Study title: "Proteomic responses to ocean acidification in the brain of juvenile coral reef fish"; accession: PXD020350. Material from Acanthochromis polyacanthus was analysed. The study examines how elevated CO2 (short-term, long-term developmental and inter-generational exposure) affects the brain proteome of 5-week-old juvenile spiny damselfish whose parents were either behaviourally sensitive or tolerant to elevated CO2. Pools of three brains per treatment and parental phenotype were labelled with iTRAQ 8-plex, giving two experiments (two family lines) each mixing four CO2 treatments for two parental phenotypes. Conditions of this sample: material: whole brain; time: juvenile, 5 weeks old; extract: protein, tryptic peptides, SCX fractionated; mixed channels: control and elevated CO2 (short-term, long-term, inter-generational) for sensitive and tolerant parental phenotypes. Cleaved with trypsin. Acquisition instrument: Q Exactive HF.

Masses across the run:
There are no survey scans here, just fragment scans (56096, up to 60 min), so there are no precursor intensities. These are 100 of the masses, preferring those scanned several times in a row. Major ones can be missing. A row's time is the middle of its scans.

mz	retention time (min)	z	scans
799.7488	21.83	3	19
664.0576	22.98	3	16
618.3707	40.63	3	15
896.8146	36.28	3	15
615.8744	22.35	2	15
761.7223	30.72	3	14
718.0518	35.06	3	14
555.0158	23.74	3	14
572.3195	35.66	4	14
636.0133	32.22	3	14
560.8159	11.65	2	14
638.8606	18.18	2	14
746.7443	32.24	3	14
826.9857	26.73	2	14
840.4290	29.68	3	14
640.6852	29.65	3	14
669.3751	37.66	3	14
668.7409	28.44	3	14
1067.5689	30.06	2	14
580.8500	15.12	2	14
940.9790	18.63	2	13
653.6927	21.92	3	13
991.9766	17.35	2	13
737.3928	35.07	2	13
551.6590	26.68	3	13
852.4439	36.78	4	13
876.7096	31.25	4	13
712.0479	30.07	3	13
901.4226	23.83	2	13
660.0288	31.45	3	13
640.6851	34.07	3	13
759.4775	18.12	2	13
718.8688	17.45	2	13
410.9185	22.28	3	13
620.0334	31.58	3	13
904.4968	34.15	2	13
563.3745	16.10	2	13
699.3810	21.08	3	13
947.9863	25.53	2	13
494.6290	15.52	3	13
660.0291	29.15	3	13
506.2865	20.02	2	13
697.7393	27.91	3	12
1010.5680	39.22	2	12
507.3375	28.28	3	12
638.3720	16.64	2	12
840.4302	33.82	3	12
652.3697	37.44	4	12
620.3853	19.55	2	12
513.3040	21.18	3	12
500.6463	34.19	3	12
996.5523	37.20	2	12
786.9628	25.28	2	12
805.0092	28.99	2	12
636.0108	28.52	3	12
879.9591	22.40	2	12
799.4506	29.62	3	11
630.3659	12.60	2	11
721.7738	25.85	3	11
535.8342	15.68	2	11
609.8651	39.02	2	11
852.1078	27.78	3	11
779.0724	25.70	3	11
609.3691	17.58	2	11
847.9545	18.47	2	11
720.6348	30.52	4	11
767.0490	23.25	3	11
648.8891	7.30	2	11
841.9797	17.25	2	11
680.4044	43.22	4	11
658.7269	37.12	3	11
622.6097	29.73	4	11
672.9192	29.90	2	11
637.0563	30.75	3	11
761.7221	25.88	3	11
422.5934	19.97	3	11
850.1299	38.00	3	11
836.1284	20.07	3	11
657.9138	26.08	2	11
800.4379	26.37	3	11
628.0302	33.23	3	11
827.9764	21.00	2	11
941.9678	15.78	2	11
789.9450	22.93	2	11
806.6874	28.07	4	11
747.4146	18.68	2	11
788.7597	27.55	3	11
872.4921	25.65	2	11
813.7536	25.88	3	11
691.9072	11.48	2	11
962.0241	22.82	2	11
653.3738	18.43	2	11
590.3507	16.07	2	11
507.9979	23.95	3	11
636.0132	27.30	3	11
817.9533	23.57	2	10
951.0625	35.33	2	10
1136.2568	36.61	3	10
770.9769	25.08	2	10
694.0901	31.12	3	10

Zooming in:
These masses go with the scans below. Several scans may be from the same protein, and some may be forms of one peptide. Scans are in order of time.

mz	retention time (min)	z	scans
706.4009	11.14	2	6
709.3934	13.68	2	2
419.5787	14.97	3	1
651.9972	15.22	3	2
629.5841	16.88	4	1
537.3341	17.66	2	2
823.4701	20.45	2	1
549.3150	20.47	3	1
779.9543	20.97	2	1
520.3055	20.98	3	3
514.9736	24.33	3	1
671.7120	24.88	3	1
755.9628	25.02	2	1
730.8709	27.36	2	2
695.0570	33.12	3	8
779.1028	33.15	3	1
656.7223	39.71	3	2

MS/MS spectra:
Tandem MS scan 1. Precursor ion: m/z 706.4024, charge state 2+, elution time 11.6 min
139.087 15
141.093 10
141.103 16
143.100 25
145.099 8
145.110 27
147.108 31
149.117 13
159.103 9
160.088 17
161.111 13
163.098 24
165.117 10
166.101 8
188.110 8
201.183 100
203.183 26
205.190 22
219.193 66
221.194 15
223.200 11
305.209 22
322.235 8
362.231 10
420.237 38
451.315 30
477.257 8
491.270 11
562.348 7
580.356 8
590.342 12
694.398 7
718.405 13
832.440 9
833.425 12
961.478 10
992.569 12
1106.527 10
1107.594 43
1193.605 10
Peak identities:
* 451.32 = y1 +K(itraq8)
* 580.36 = y2 +E
* 694.40 = y3 +N
* 992.57 = y6 +GLQ
* 420.24 = b1 +(itraq8)-D
* 477.26 = b2 +G
* 590.34 = b3 +L
* 718.41 = b4 +Q
* 832.44 = b5 +N
* 961.48 = b6 +E
* 562.35 = a3
* 305.21 = tag ion
Potential peptides:
#1 (itraq8)-DGLQNEK(itraq8)	confident, 98%

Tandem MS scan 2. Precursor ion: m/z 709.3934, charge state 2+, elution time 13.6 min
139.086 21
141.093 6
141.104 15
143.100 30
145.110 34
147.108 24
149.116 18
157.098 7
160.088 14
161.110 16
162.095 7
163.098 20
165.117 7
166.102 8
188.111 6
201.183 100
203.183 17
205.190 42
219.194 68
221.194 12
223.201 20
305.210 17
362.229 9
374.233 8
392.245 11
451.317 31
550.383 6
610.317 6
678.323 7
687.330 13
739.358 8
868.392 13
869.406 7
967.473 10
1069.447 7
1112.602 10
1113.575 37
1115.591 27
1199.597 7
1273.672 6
Peak identities:
* 451.32 = y1 +K(itraq8)
* 550.38 = y2 +V
* 392.25 = b1 +(itraq8)-S
* 610.32 = b3 +SM
* 739.36 = b4 +E
* 868.39 = b5 +E
* 967.47 = b6 +V
* 305.21 = tag ion
Potential peptides:
#1 (itraq8)-SSMEEVK(itraq8)	fairly confident, 90%

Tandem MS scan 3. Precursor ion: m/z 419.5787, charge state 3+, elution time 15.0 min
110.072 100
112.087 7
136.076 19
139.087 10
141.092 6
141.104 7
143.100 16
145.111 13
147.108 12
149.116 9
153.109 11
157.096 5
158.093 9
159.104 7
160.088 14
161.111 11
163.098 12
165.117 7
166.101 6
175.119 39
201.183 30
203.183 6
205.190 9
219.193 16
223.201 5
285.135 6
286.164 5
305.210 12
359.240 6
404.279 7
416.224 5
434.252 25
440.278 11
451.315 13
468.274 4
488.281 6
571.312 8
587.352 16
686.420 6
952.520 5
Peak identities:
* 175.12 = y1 +R
* 359.24 = y3 +AL
* 488.28 = y4 +E
* 587.35 = y5 +V
* 686.42 = y6 +V
* 434.25 = b1 +(itraq8)-E
* 571.31 = b2 +H
* 286.16 = b2²⁺
* 158.09 = y1-NH3
* 110.07 = imm(H)
* 112.09 = imm(R-NH3)
* 305.21 = tag ion
Potential peptides:
#1 (itraq8)-EHVVEALR	confident, 99%

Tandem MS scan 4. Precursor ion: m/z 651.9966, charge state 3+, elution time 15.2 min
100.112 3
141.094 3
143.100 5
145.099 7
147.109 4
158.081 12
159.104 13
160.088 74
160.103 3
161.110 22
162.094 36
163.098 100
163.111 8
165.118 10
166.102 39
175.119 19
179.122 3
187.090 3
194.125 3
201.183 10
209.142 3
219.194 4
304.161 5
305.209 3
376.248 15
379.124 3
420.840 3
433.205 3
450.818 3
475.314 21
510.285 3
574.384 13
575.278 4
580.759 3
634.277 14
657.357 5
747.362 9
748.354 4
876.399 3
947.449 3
Peak identities: -
Potential peptides: unknown
Several fragments fit a peptide of similar m/z: (itraq8)-AVVETSDAELSNEER (3+, m/z 651.66): y1 175.12, y2 304.16, y3 433.21, b2 475.31, b3 574.38, y5 634.28, y6 747.36, y8 947.45

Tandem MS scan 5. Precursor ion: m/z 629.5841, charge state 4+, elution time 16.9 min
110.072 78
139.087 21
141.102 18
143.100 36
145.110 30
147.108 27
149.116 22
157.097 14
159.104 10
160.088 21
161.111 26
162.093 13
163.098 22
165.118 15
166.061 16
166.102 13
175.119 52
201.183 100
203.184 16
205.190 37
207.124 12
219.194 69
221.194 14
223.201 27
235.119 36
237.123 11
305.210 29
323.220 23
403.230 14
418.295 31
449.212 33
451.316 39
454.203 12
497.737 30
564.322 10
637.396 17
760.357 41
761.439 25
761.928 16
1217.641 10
Peak identities: -
Potential peptides: no peptide assigned

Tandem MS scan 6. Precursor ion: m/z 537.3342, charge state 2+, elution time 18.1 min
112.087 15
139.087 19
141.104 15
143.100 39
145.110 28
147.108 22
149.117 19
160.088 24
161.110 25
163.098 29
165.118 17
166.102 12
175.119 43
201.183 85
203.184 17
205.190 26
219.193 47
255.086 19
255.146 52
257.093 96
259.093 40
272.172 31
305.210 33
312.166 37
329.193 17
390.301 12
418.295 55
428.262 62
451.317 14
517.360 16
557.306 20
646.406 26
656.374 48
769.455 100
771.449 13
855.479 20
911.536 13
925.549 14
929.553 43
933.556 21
Peak identities:
* 175.12 = y1 +R
* 272.17 = y2 +P
* 329.19 = y3 +G
* 428.26 = y4 +V
* 557.31 = y5 +E
* 656.37 = y6 +V
* 418.30 = b1 +(itraq8)-I
* 517.36 = b2 +V
* 646.41 = b3 +E
* 255.15 = y2-NH3
* 312.17 = y3-NH3
* 390.30 = a1
* 112.09 = imm(R-NH3)
* 305.21 = tag ion
Potential peptides:
#1 (itraq8)-IVEVGPR	confident, 99%

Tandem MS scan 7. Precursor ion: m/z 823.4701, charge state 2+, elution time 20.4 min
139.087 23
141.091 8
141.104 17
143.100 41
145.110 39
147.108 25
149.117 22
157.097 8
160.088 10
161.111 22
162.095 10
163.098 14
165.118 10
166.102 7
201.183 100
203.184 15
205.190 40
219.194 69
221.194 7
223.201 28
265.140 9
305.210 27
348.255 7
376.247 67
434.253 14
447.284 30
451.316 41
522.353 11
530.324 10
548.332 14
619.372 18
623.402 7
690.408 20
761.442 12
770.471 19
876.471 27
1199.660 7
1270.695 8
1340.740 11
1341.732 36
Peak identities:
* 451.32 = y1 +K(itraq8)
* 522.35 = y2 +A
* 623.40 = y3 +T
* 770.47 = y4 +F
* 1199.66 = y9
* 1270.70 = y10 +A
* 376.25 = b1 +(itraq8)-A
* 447.28 = b2 +A
* 548.33 = b3 +T
* 619.37 = b4 +A
* 690.41 = b5 +A
* 761.44 = b6 +A
* 876.47 = b7 +D
* 434.25 = y5-H2O²⁺
* 530.32 = b3-H2O
* 348.26 = a1
* 305.21 = tag ion
Potential peptides:
#1 (itraq8)-AATAAADFTAK(itraq8)	confident, 99%

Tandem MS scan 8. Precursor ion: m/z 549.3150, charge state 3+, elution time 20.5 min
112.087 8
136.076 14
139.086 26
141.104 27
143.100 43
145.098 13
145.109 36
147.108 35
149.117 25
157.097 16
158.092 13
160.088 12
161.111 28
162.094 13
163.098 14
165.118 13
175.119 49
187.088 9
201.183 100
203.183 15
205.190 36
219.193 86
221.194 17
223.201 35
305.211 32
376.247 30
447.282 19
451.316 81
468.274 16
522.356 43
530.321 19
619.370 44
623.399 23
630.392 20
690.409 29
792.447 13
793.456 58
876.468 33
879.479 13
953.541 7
Same neutral mass as scan 7, in a different charge state and at about the same time. Shared peaks include that scan's b1, b2, b4, b5, b7, y1, y2 and y3.
Peak identities:
* 451.32 = y1 +K(itraq8)
* 522.36 = y2 +A
* 623.40 = y3 +T
* 376.25 = b1 +(itraq8)-A
* 447.28 = b2 +A
* 619.37 = b4 +TA
* 690.41 = b5 +A
* 876.47 = b7 +AD
* 530.32 = b3-H2O
* 305.21 = tag ion
Potential peptides:
#1 (itraq8)-AATAAADFTAK(itraq8)	confident, 99%

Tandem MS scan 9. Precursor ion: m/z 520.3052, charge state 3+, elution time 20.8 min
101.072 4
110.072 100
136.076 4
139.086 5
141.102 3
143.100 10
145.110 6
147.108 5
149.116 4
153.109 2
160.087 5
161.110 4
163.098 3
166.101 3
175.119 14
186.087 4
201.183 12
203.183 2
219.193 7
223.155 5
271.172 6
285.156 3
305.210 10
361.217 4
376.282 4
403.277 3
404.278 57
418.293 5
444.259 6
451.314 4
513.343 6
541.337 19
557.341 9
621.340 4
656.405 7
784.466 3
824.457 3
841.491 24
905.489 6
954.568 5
Peak identities:
* 175.12 = y1 +R
* 361.22 = y3 +SV
* 621.34 = y5 +IM(ox)
* 905.49 = y8 +GQV
* 404.28 = b1 +(itraq8)-V
* 541.34 = b2 +H
* 271.17 = b2²⁺
* 557.34 = y5-CH4SO
* 656.41 = y6-CH4SO
* 784.47 = y7-CH4SO
* 841.49 = y8-CH4SO
* 954.57 = y9-CH4SO
* 376.28 = a1
* 513.34 = a2
* 186.09 = internal GQ
* 285.16 = internal GQV
* 101.07 = imm(Q)
* 110.07 = imm(H)
* 305.21 = tag ion
Potential peptides:
#1 (itraq8)-VHIGQVIM(ox)SVR	confident, 99%

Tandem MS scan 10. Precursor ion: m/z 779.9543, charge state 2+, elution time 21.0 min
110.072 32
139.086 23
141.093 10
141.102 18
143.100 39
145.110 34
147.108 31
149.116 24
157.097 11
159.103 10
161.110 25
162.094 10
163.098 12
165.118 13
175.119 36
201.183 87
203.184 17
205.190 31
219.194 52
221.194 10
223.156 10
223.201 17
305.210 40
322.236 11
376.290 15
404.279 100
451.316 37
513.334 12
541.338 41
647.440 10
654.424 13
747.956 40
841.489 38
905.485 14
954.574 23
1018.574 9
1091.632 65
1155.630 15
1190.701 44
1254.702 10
Same neutral mass as scan 9, at another charge and at about the same time. Shared peaks include scan 9's b1, b2, y1 and y8.
Peak identities:
* 175.12 = y1 +R
* 905.49 = y8
* 1018.57 = y9 +I
* 1155.63 = y10 +H
* 404.28 = b1 +(itraq8)-V
* 541.34 = b2 +H
* 654.42 = b3 +I
* 841.49 = y8-CH4SO
* 954.57 = y9-CH4SO
* 1091.63 = y10-CH4SO
* 376.29 = a1
* 747.96 = precursor-CH4SO²⁺
* 110.07 = imm(H)
* 305.21 = tag ion
Potential peptides:
#1 (itraq8)-VHIGQVIM(ox)SVR	fairly confident, 90%

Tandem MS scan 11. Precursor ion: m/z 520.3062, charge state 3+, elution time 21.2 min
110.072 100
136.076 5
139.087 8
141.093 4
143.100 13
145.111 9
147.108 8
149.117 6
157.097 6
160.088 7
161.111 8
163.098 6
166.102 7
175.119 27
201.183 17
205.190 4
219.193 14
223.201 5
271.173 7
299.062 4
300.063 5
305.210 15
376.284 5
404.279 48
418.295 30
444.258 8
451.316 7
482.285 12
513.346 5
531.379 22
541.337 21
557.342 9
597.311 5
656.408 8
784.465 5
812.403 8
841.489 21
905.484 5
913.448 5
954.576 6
Same neutral mass as scan 10, at another charge and at about the same time. The peaks in common include scan 10's b1, b2, y1 and y8.
Peak identities:
* 175.12 = y1 +R
* 905.48 = y8
* 404.28 = b1 +(itraq8)-V
* 541.34 = b2 +H
* 271.17 = b2²⁺
* 444.26 = y4-CH4SO
* 557.34 = y5-CH4SO
* 656.41 = y6-CH4SO
* 784.47 = y7-CH4SO
* 841.49 = y8-CH4SO
* 954.58 = y9-CH4SO
* 376.28 = a1
* 513.35 = a2
* 110.07 = imm(H)
* 305.21 = tag ion
Potential peptides:
#1 (itraq8)-VHIGQVIM(ox)SVR	fairly confident, 90%

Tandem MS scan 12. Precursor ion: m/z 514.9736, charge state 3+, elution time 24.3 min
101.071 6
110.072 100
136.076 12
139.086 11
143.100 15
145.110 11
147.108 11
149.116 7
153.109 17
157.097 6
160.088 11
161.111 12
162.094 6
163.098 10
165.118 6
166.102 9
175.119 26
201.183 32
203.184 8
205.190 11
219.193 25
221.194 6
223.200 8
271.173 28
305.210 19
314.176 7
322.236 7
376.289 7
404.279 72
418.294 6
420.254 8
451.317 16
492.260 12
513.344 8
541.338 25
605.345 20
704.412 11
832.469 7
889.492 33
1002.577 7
Compared with scan 9, the neutral mass is about 15.99 Da lighter. Recurring here: that scan's b1, b2, b2²⁺ and y1. Moved by the same mass: that scan's y5 to 605.35, y8 to 889.49.
Peak identities:
* 175.12 = y1 +R
* 492.26 = y4 +MSV
* 605.35 = y5 +I
* 704.41 = y6 +V
* 832.47 = y7 +Q
* 889.49 = y8 +G
* 1002.58 = y9 +I
* 404.28 = b1 +(itraq8)-V
* 541.34 = b2 +H
* 271.17 = b2²⁺
* 420.25 = b5²⁺ +IGQ
* 376.29 = a1
* 513.34 = a2
* 101.07 = imm(Q)
* 110.07 = imm(H)
* 305.21 = tag ion
Potential peptides:
#1 (itraq8)-VHIGQVIMSVR	confident, 99%

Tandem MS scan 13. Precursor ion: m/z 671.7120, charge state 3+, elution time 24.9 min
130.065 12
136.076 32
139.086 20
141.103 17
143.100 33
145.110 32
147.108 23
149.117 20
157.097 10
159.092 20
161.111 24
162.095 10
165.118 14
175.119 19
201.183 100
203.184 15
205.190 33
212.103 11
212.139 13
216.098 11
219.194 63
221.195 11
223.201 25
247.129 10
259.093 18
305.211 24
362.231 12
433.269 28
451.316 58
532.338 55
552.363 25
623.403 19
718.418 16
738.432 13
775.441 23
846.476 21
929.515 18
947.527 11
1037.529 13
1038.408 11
Peak identities:
* 451.32 = y1 +K(itraq8)
* 552.36 = y2 +T
* 623.40 = y3 +A
* 738.43 = y4 +D
* 362.23 = b1 +(itraq8)-G
* 433.27 = b2 +A
* 532.34 = b3 +V
* 718.42 = b4 +W
* 775.44 = b5 +G
* 846.48 = b6 +A
* 947.53 = b7 +T
* 929.52 = b7-H2O
* 159.09 = imm(W)
* 305.21 = tag ion
Potential peptides:
#1 (itraq8)-GAVWGATLNTDATK(itraq8)	confident, 99%

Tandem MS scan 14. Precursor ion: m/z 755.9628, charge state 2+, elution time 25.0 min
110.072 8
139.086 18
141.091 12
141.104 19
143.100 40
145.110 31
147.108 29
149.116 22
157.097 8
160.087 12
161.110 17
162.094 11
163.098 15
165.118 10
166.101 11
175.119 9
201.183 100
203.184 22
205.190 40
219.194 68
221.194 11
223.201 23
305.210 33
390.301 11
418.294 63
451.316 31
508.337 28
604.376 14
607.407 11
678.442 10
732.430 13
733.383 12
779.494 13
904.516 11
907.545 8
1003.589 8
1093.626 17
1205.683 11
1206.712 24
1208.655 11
Peak identities:
* 451.32 = y1 +K(itraq8)
* 508.34 = y2 +G
* 607.41 = y3 +V
* 678.44 = y4 +A
* 779.49 = y5 +T
* 907.55 = y6 +Q
* 1093.63 = y7 +W
* 418.29 = b1 +(itraq8)-L
* 604.38 = b2 +W
* 732.43 = b3 +Q
* 904.52 = b5 +TA
* 1003.59 = b6 +V
* 390.30 = a1
* 305.21 = tag ion
Potential peptides:
#1 (itraq8)-LWQTAVGK(itraq8)	confident, 99%

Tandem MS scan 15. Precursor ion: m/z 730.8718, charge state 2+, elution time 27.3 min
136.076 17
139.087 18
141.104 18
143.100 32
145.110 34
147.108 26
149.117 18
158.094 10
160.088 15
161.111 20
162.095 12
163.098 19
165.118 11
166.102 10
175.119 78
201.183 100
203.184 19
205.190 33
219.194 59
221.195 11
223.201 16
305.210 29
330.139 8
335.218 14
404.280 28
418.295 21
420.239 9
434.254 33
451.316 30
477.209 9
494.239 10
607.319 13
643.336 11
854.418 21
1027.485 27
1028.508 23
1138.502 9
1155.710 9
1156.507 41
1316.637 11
Peak identities:
* 175.12 = y1 +R
* 494.24 = y4 +FGD
* 607.32 = y5 +I
* 1027.49 = y9
* 434.25 = b1 +(itraq8)-E
* 854.42 = b5
* 158.09 = y1-NH3
* 330.14 = y3-NH3
* 477.21 = y4-NH3
* 305.21 = tag ion
Potential peptides:
#1 (itraq8)-EGSFEIFGDR	fairly confident, 90%

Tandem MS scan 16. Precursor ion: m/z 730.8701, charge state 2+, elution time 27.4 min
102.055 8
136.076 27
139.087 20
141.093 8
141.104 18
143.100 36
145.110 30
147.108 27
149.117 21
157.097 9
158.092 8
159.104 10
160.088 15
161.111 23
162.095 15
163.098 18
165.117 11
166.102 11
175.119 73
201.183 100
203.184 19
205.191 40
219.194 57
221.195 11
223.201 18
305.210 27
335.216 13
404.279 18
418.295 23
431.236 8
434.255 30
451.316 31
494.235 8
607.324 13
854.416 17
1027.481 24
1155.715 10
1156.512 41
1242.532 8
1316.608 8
Same precursor as scan 15 and at about the same time. Shared peaks include scan 15's b1, b5, y1, y4, y5 and y9.
Peak identities:
* 175.12 = y1 +R
* 494.24 = y4 +FGD
* 607.32 = y5 +I
* 1027.48 = y9
* 434.26 = b1 +(itraq8)-E
* 854.42 = b5
* 158.09 = y1-NH3
* 102.06 = imm(E)
* 305.21 = tag ion
Potential peptides:
#1 (itraq8)-EGSFEIFGDR	fairly confident, 90%

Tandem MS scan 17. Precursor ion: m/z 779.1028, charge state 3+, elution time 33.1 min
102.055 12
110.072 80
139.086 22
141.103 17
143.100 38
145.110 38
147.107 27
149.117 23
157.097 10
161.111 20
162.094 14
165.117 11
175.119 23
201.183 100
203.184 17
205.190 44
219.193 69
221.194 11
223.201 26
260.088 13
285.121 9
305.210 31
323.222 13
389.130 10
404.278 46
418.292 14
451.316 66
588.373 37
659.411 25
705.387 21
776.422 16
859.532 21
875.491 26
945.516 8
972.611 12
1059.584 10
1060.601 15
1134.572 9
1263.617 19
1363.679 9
Peak identities:
* 451.32 = y1 +K(itraq8)
* 588.37 = y2 +H
* 659.41 = y3 +A
* 859.53 = y5 +SL
* 972.61 = y6 +L
* 404.28 = b1 +(itraq8)-V
* 705.39 = b3 +WD
* 776.42 = b4 +A
* 875.49 = b5 +V
* 1134.57 = b8 +SGD
* 1263.62 = b9 +E
* 260.09 = internal SGD
* 389.13 = internal SGDE
* 102.06 = imm(E)
* 110.07 = imm(H)
* 305.21 = tag ion
Potential peptides:
#1 (itraq8)-VWDAVSGDEVLSLAHK(itraq8) picked at isotope +1	confident, 99%

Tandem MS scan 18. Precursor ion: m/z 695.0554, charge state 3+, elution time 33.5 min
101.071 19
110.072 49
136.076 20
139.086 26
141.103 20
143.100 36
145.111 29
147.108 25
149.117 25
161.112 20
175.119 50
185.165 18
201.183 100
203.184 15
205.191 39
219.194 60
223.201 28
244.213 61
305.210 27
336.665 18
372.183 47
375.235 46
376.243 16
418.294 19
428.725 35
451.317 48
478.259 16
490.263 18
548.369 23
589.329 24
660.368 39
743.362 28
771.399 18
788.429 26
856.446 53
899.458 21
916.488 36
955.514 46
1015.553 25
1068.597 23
Peak identities:
* 175.12 = y1 +R
* 375.24 = y3 +LS
* 490.26 = y4 +D
* 589.33 = y5 +V
* 660.37 = y6 +A
* 788.43 = y7 +Q
* 916.49 = y8 +Q
* 1015.55 = y9 +V
* 336.67 = b3²⁺ +(itraq8)-HDD
* 743.36 = b4 +A
* 372.18 = b4²⁺
* 856.45 = b5 +L
* 428.73 = b5²⁺
* 955.51 = b6 +V
* 478.26 = b6²⁺
* 1068.60 = b7 +L
* 771.40 = y7-NH3
* 899.46 = y8-NH3
* 101.07 = imm(Q)
* 110.07 = imm(H)
* 305.21 = tag ion
Potential peptides:
#1 (itraq8)-HDDALVLVQQAVDLSR	confident, 99%

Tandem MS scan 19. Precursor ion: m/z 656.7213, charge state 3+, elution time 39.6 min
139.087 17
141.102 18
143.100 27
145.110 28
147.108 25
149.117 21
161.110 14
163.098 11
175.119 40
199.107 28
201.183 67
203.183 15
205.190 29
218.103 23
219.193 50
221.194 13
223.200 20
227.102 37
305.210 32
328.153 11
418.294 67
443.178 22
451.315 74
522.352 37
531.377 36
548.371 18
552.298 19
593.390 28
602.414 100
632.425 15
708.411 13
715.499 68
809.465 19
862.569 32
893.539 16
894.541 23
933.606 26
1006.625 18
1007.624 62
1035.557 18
Peak identities:
* 451.32 = y1 +K(itraq8)
* 522.35 = y2 +A
* 593.39 = y3 +A
* 708.41 = y4 +D
* 809.47 = y5 +T
* 1035.56 = y7 +PE
* 418.29 = b1 +(itraq8)-L
* 531.38 = b2 +L
* 602.41 = b3 +A
* 715.50 = b4 +I
* 862.57 = b5 +F
* 933.61 = b6 +A
* 199.11 = internal PE-CO
* 227.10 = internal PE
* 443.18 = internal PETD
* 305.21 = tag ion
Potential peptides:
#1 (itraq8)-LLAIFAPETDAAK(itraq8)	fairly confident, 90%

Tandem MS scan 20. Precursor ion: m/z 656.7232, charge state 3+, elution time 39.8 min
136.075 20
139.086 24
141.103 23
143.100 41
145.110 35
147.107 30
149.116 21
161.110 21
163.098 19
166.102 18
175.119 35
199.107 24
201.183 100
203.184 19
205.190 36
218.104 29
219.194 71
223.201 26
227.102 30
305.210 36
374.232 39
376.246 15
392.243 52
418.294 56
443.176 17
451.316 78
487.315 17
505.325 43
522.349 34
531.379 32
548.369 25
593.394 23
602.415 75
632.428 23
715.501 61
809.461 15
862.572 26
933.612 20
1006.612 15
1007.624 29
The same precursor as scan 19 and at about the same time. Recurring here: that scan's b3, b4, b5, b6, y1, y2, y3 and y5.
Peak identities:
* 451.32 = y1 +K(itraq8)
* 522.35 = y2 +A
* 593.39 = y3 +A
* 809.46 = y5 +TD
* 418.29 = b1 +(itraq8)-L
* 531.38 = b2 +L
* 602.42 = b3 +A
* 715.50 = b4 +I
* 862.57 = b5 +F
* 933.61 = b6 +A
* 505.33 = y2-NH3
* 443.18 = internal PETD
* 305.21 = tag ion
Potential peptides:
#1 (itraq8)-LLAIFAPETDAAK(itraq8)	confident, 99%

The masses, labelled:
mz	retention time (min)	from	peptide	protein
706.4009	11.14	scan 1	(itraq8)-DGLQNEK(itraq8)	hydroxymethylglutaryl-CoA lyase (A0A3Q1E9W8)
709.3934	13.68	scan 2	(itraq8)-SSMEEVK(itraq8)	Serine-threonine kinase receptor-associated protein (A0A3Q1FXH3)
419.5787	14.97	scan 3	(itraq8)-EHVVEALR	Ribosomal protein L10 (A0A3Q1EQX5)
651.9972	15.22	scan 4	not assigned	-
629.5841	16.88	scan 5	not assigned	-
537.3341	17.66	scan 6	(itraq8)-IVEVGPR	hydroxymethylglutaryl-CoA lyase (A0A3Q1E9W8)
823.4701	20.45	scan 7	(itraq8)-AATAAADFTAK(itraq8)	Serine-threonine kinase receptor-associated protein (A0A3Q1FXH3)
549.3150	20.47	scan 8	(itraq8)-AATAAADFTAK(itraq8)	Serine-threonine kinase receptor-associated protein (A0A3Q1FXH3)
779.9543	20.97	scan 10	(itraq8)-VHIGQVIM(ox)SVR	Ribosomal protein L10 (A0A3Q1EQX5)
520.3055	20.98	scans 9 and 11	(itraq8)-VHIGQVIM(ox)SVR	Ribosomal protein L10 (A0A3Q1EQX5)
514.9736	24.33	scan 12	(itraq8)-VHIGQVIMSVR	Ribosomal protein L10 (A0A3Q1EQX5)
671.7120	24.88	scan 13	(itraq8)-GAVWGATLNTDATK(itraq8)	Serine-threonine kinase receptor-associated protein (A0A3Q1FXH3)
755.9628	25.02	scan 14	(itraq8)-LWQTAVGK(itraq8)	Serine-threonine kinase receptor-associated protein (A0A3Q1FXH3)
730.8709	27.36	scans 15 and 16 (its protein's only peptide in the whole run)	(itraq8)-EGSFEIFGDR	Organic solute carrier partner 1 (A0A3Q1FYV2) (rests on one peptide)
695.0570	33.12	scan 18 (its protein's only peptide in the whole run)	(itraq8)-HDDALVLVQQAVDLSR	Tetratricopeptide repeat domain 19 (A0A3Q1G224) (rests on one peptide)
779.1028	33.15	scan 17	(itraq8)-VWDAVSGDEVLSLAHK(itraq8) picked at isotope +1	Serine-threonine kinase receptor-associated protein (A0A3Q1FXH3)
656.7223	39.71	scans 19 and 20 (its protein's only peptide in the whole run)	(itraq8)-LLAIFAPETDAAK(itraq8)	Transporter (A0A3Q1F2C0) (rests on one peptide)

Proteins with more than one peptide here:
- Scans 1 and 6: 2 peptides of hydroxymethylglutaryl-CoA lyase (A0A3Q1E9W8). These scans cover residues 47-60 of its 337 residues.
- Scans 2, 7, 8, 13, 14 and 17: 5 peptides of Serine-threonine kinase receptor-associated protein (A0A3Q1FXH3). These scans cover residues 60-100, 173-179 and 292-299 of its 329 residues.
- Scans 3, 9, 10, 11 and 12: 2 peptides of Ribosomal protein L10 (A0A3Q1EQX5). These scans cover residues 129-139 and 146-153 of its 215 residues.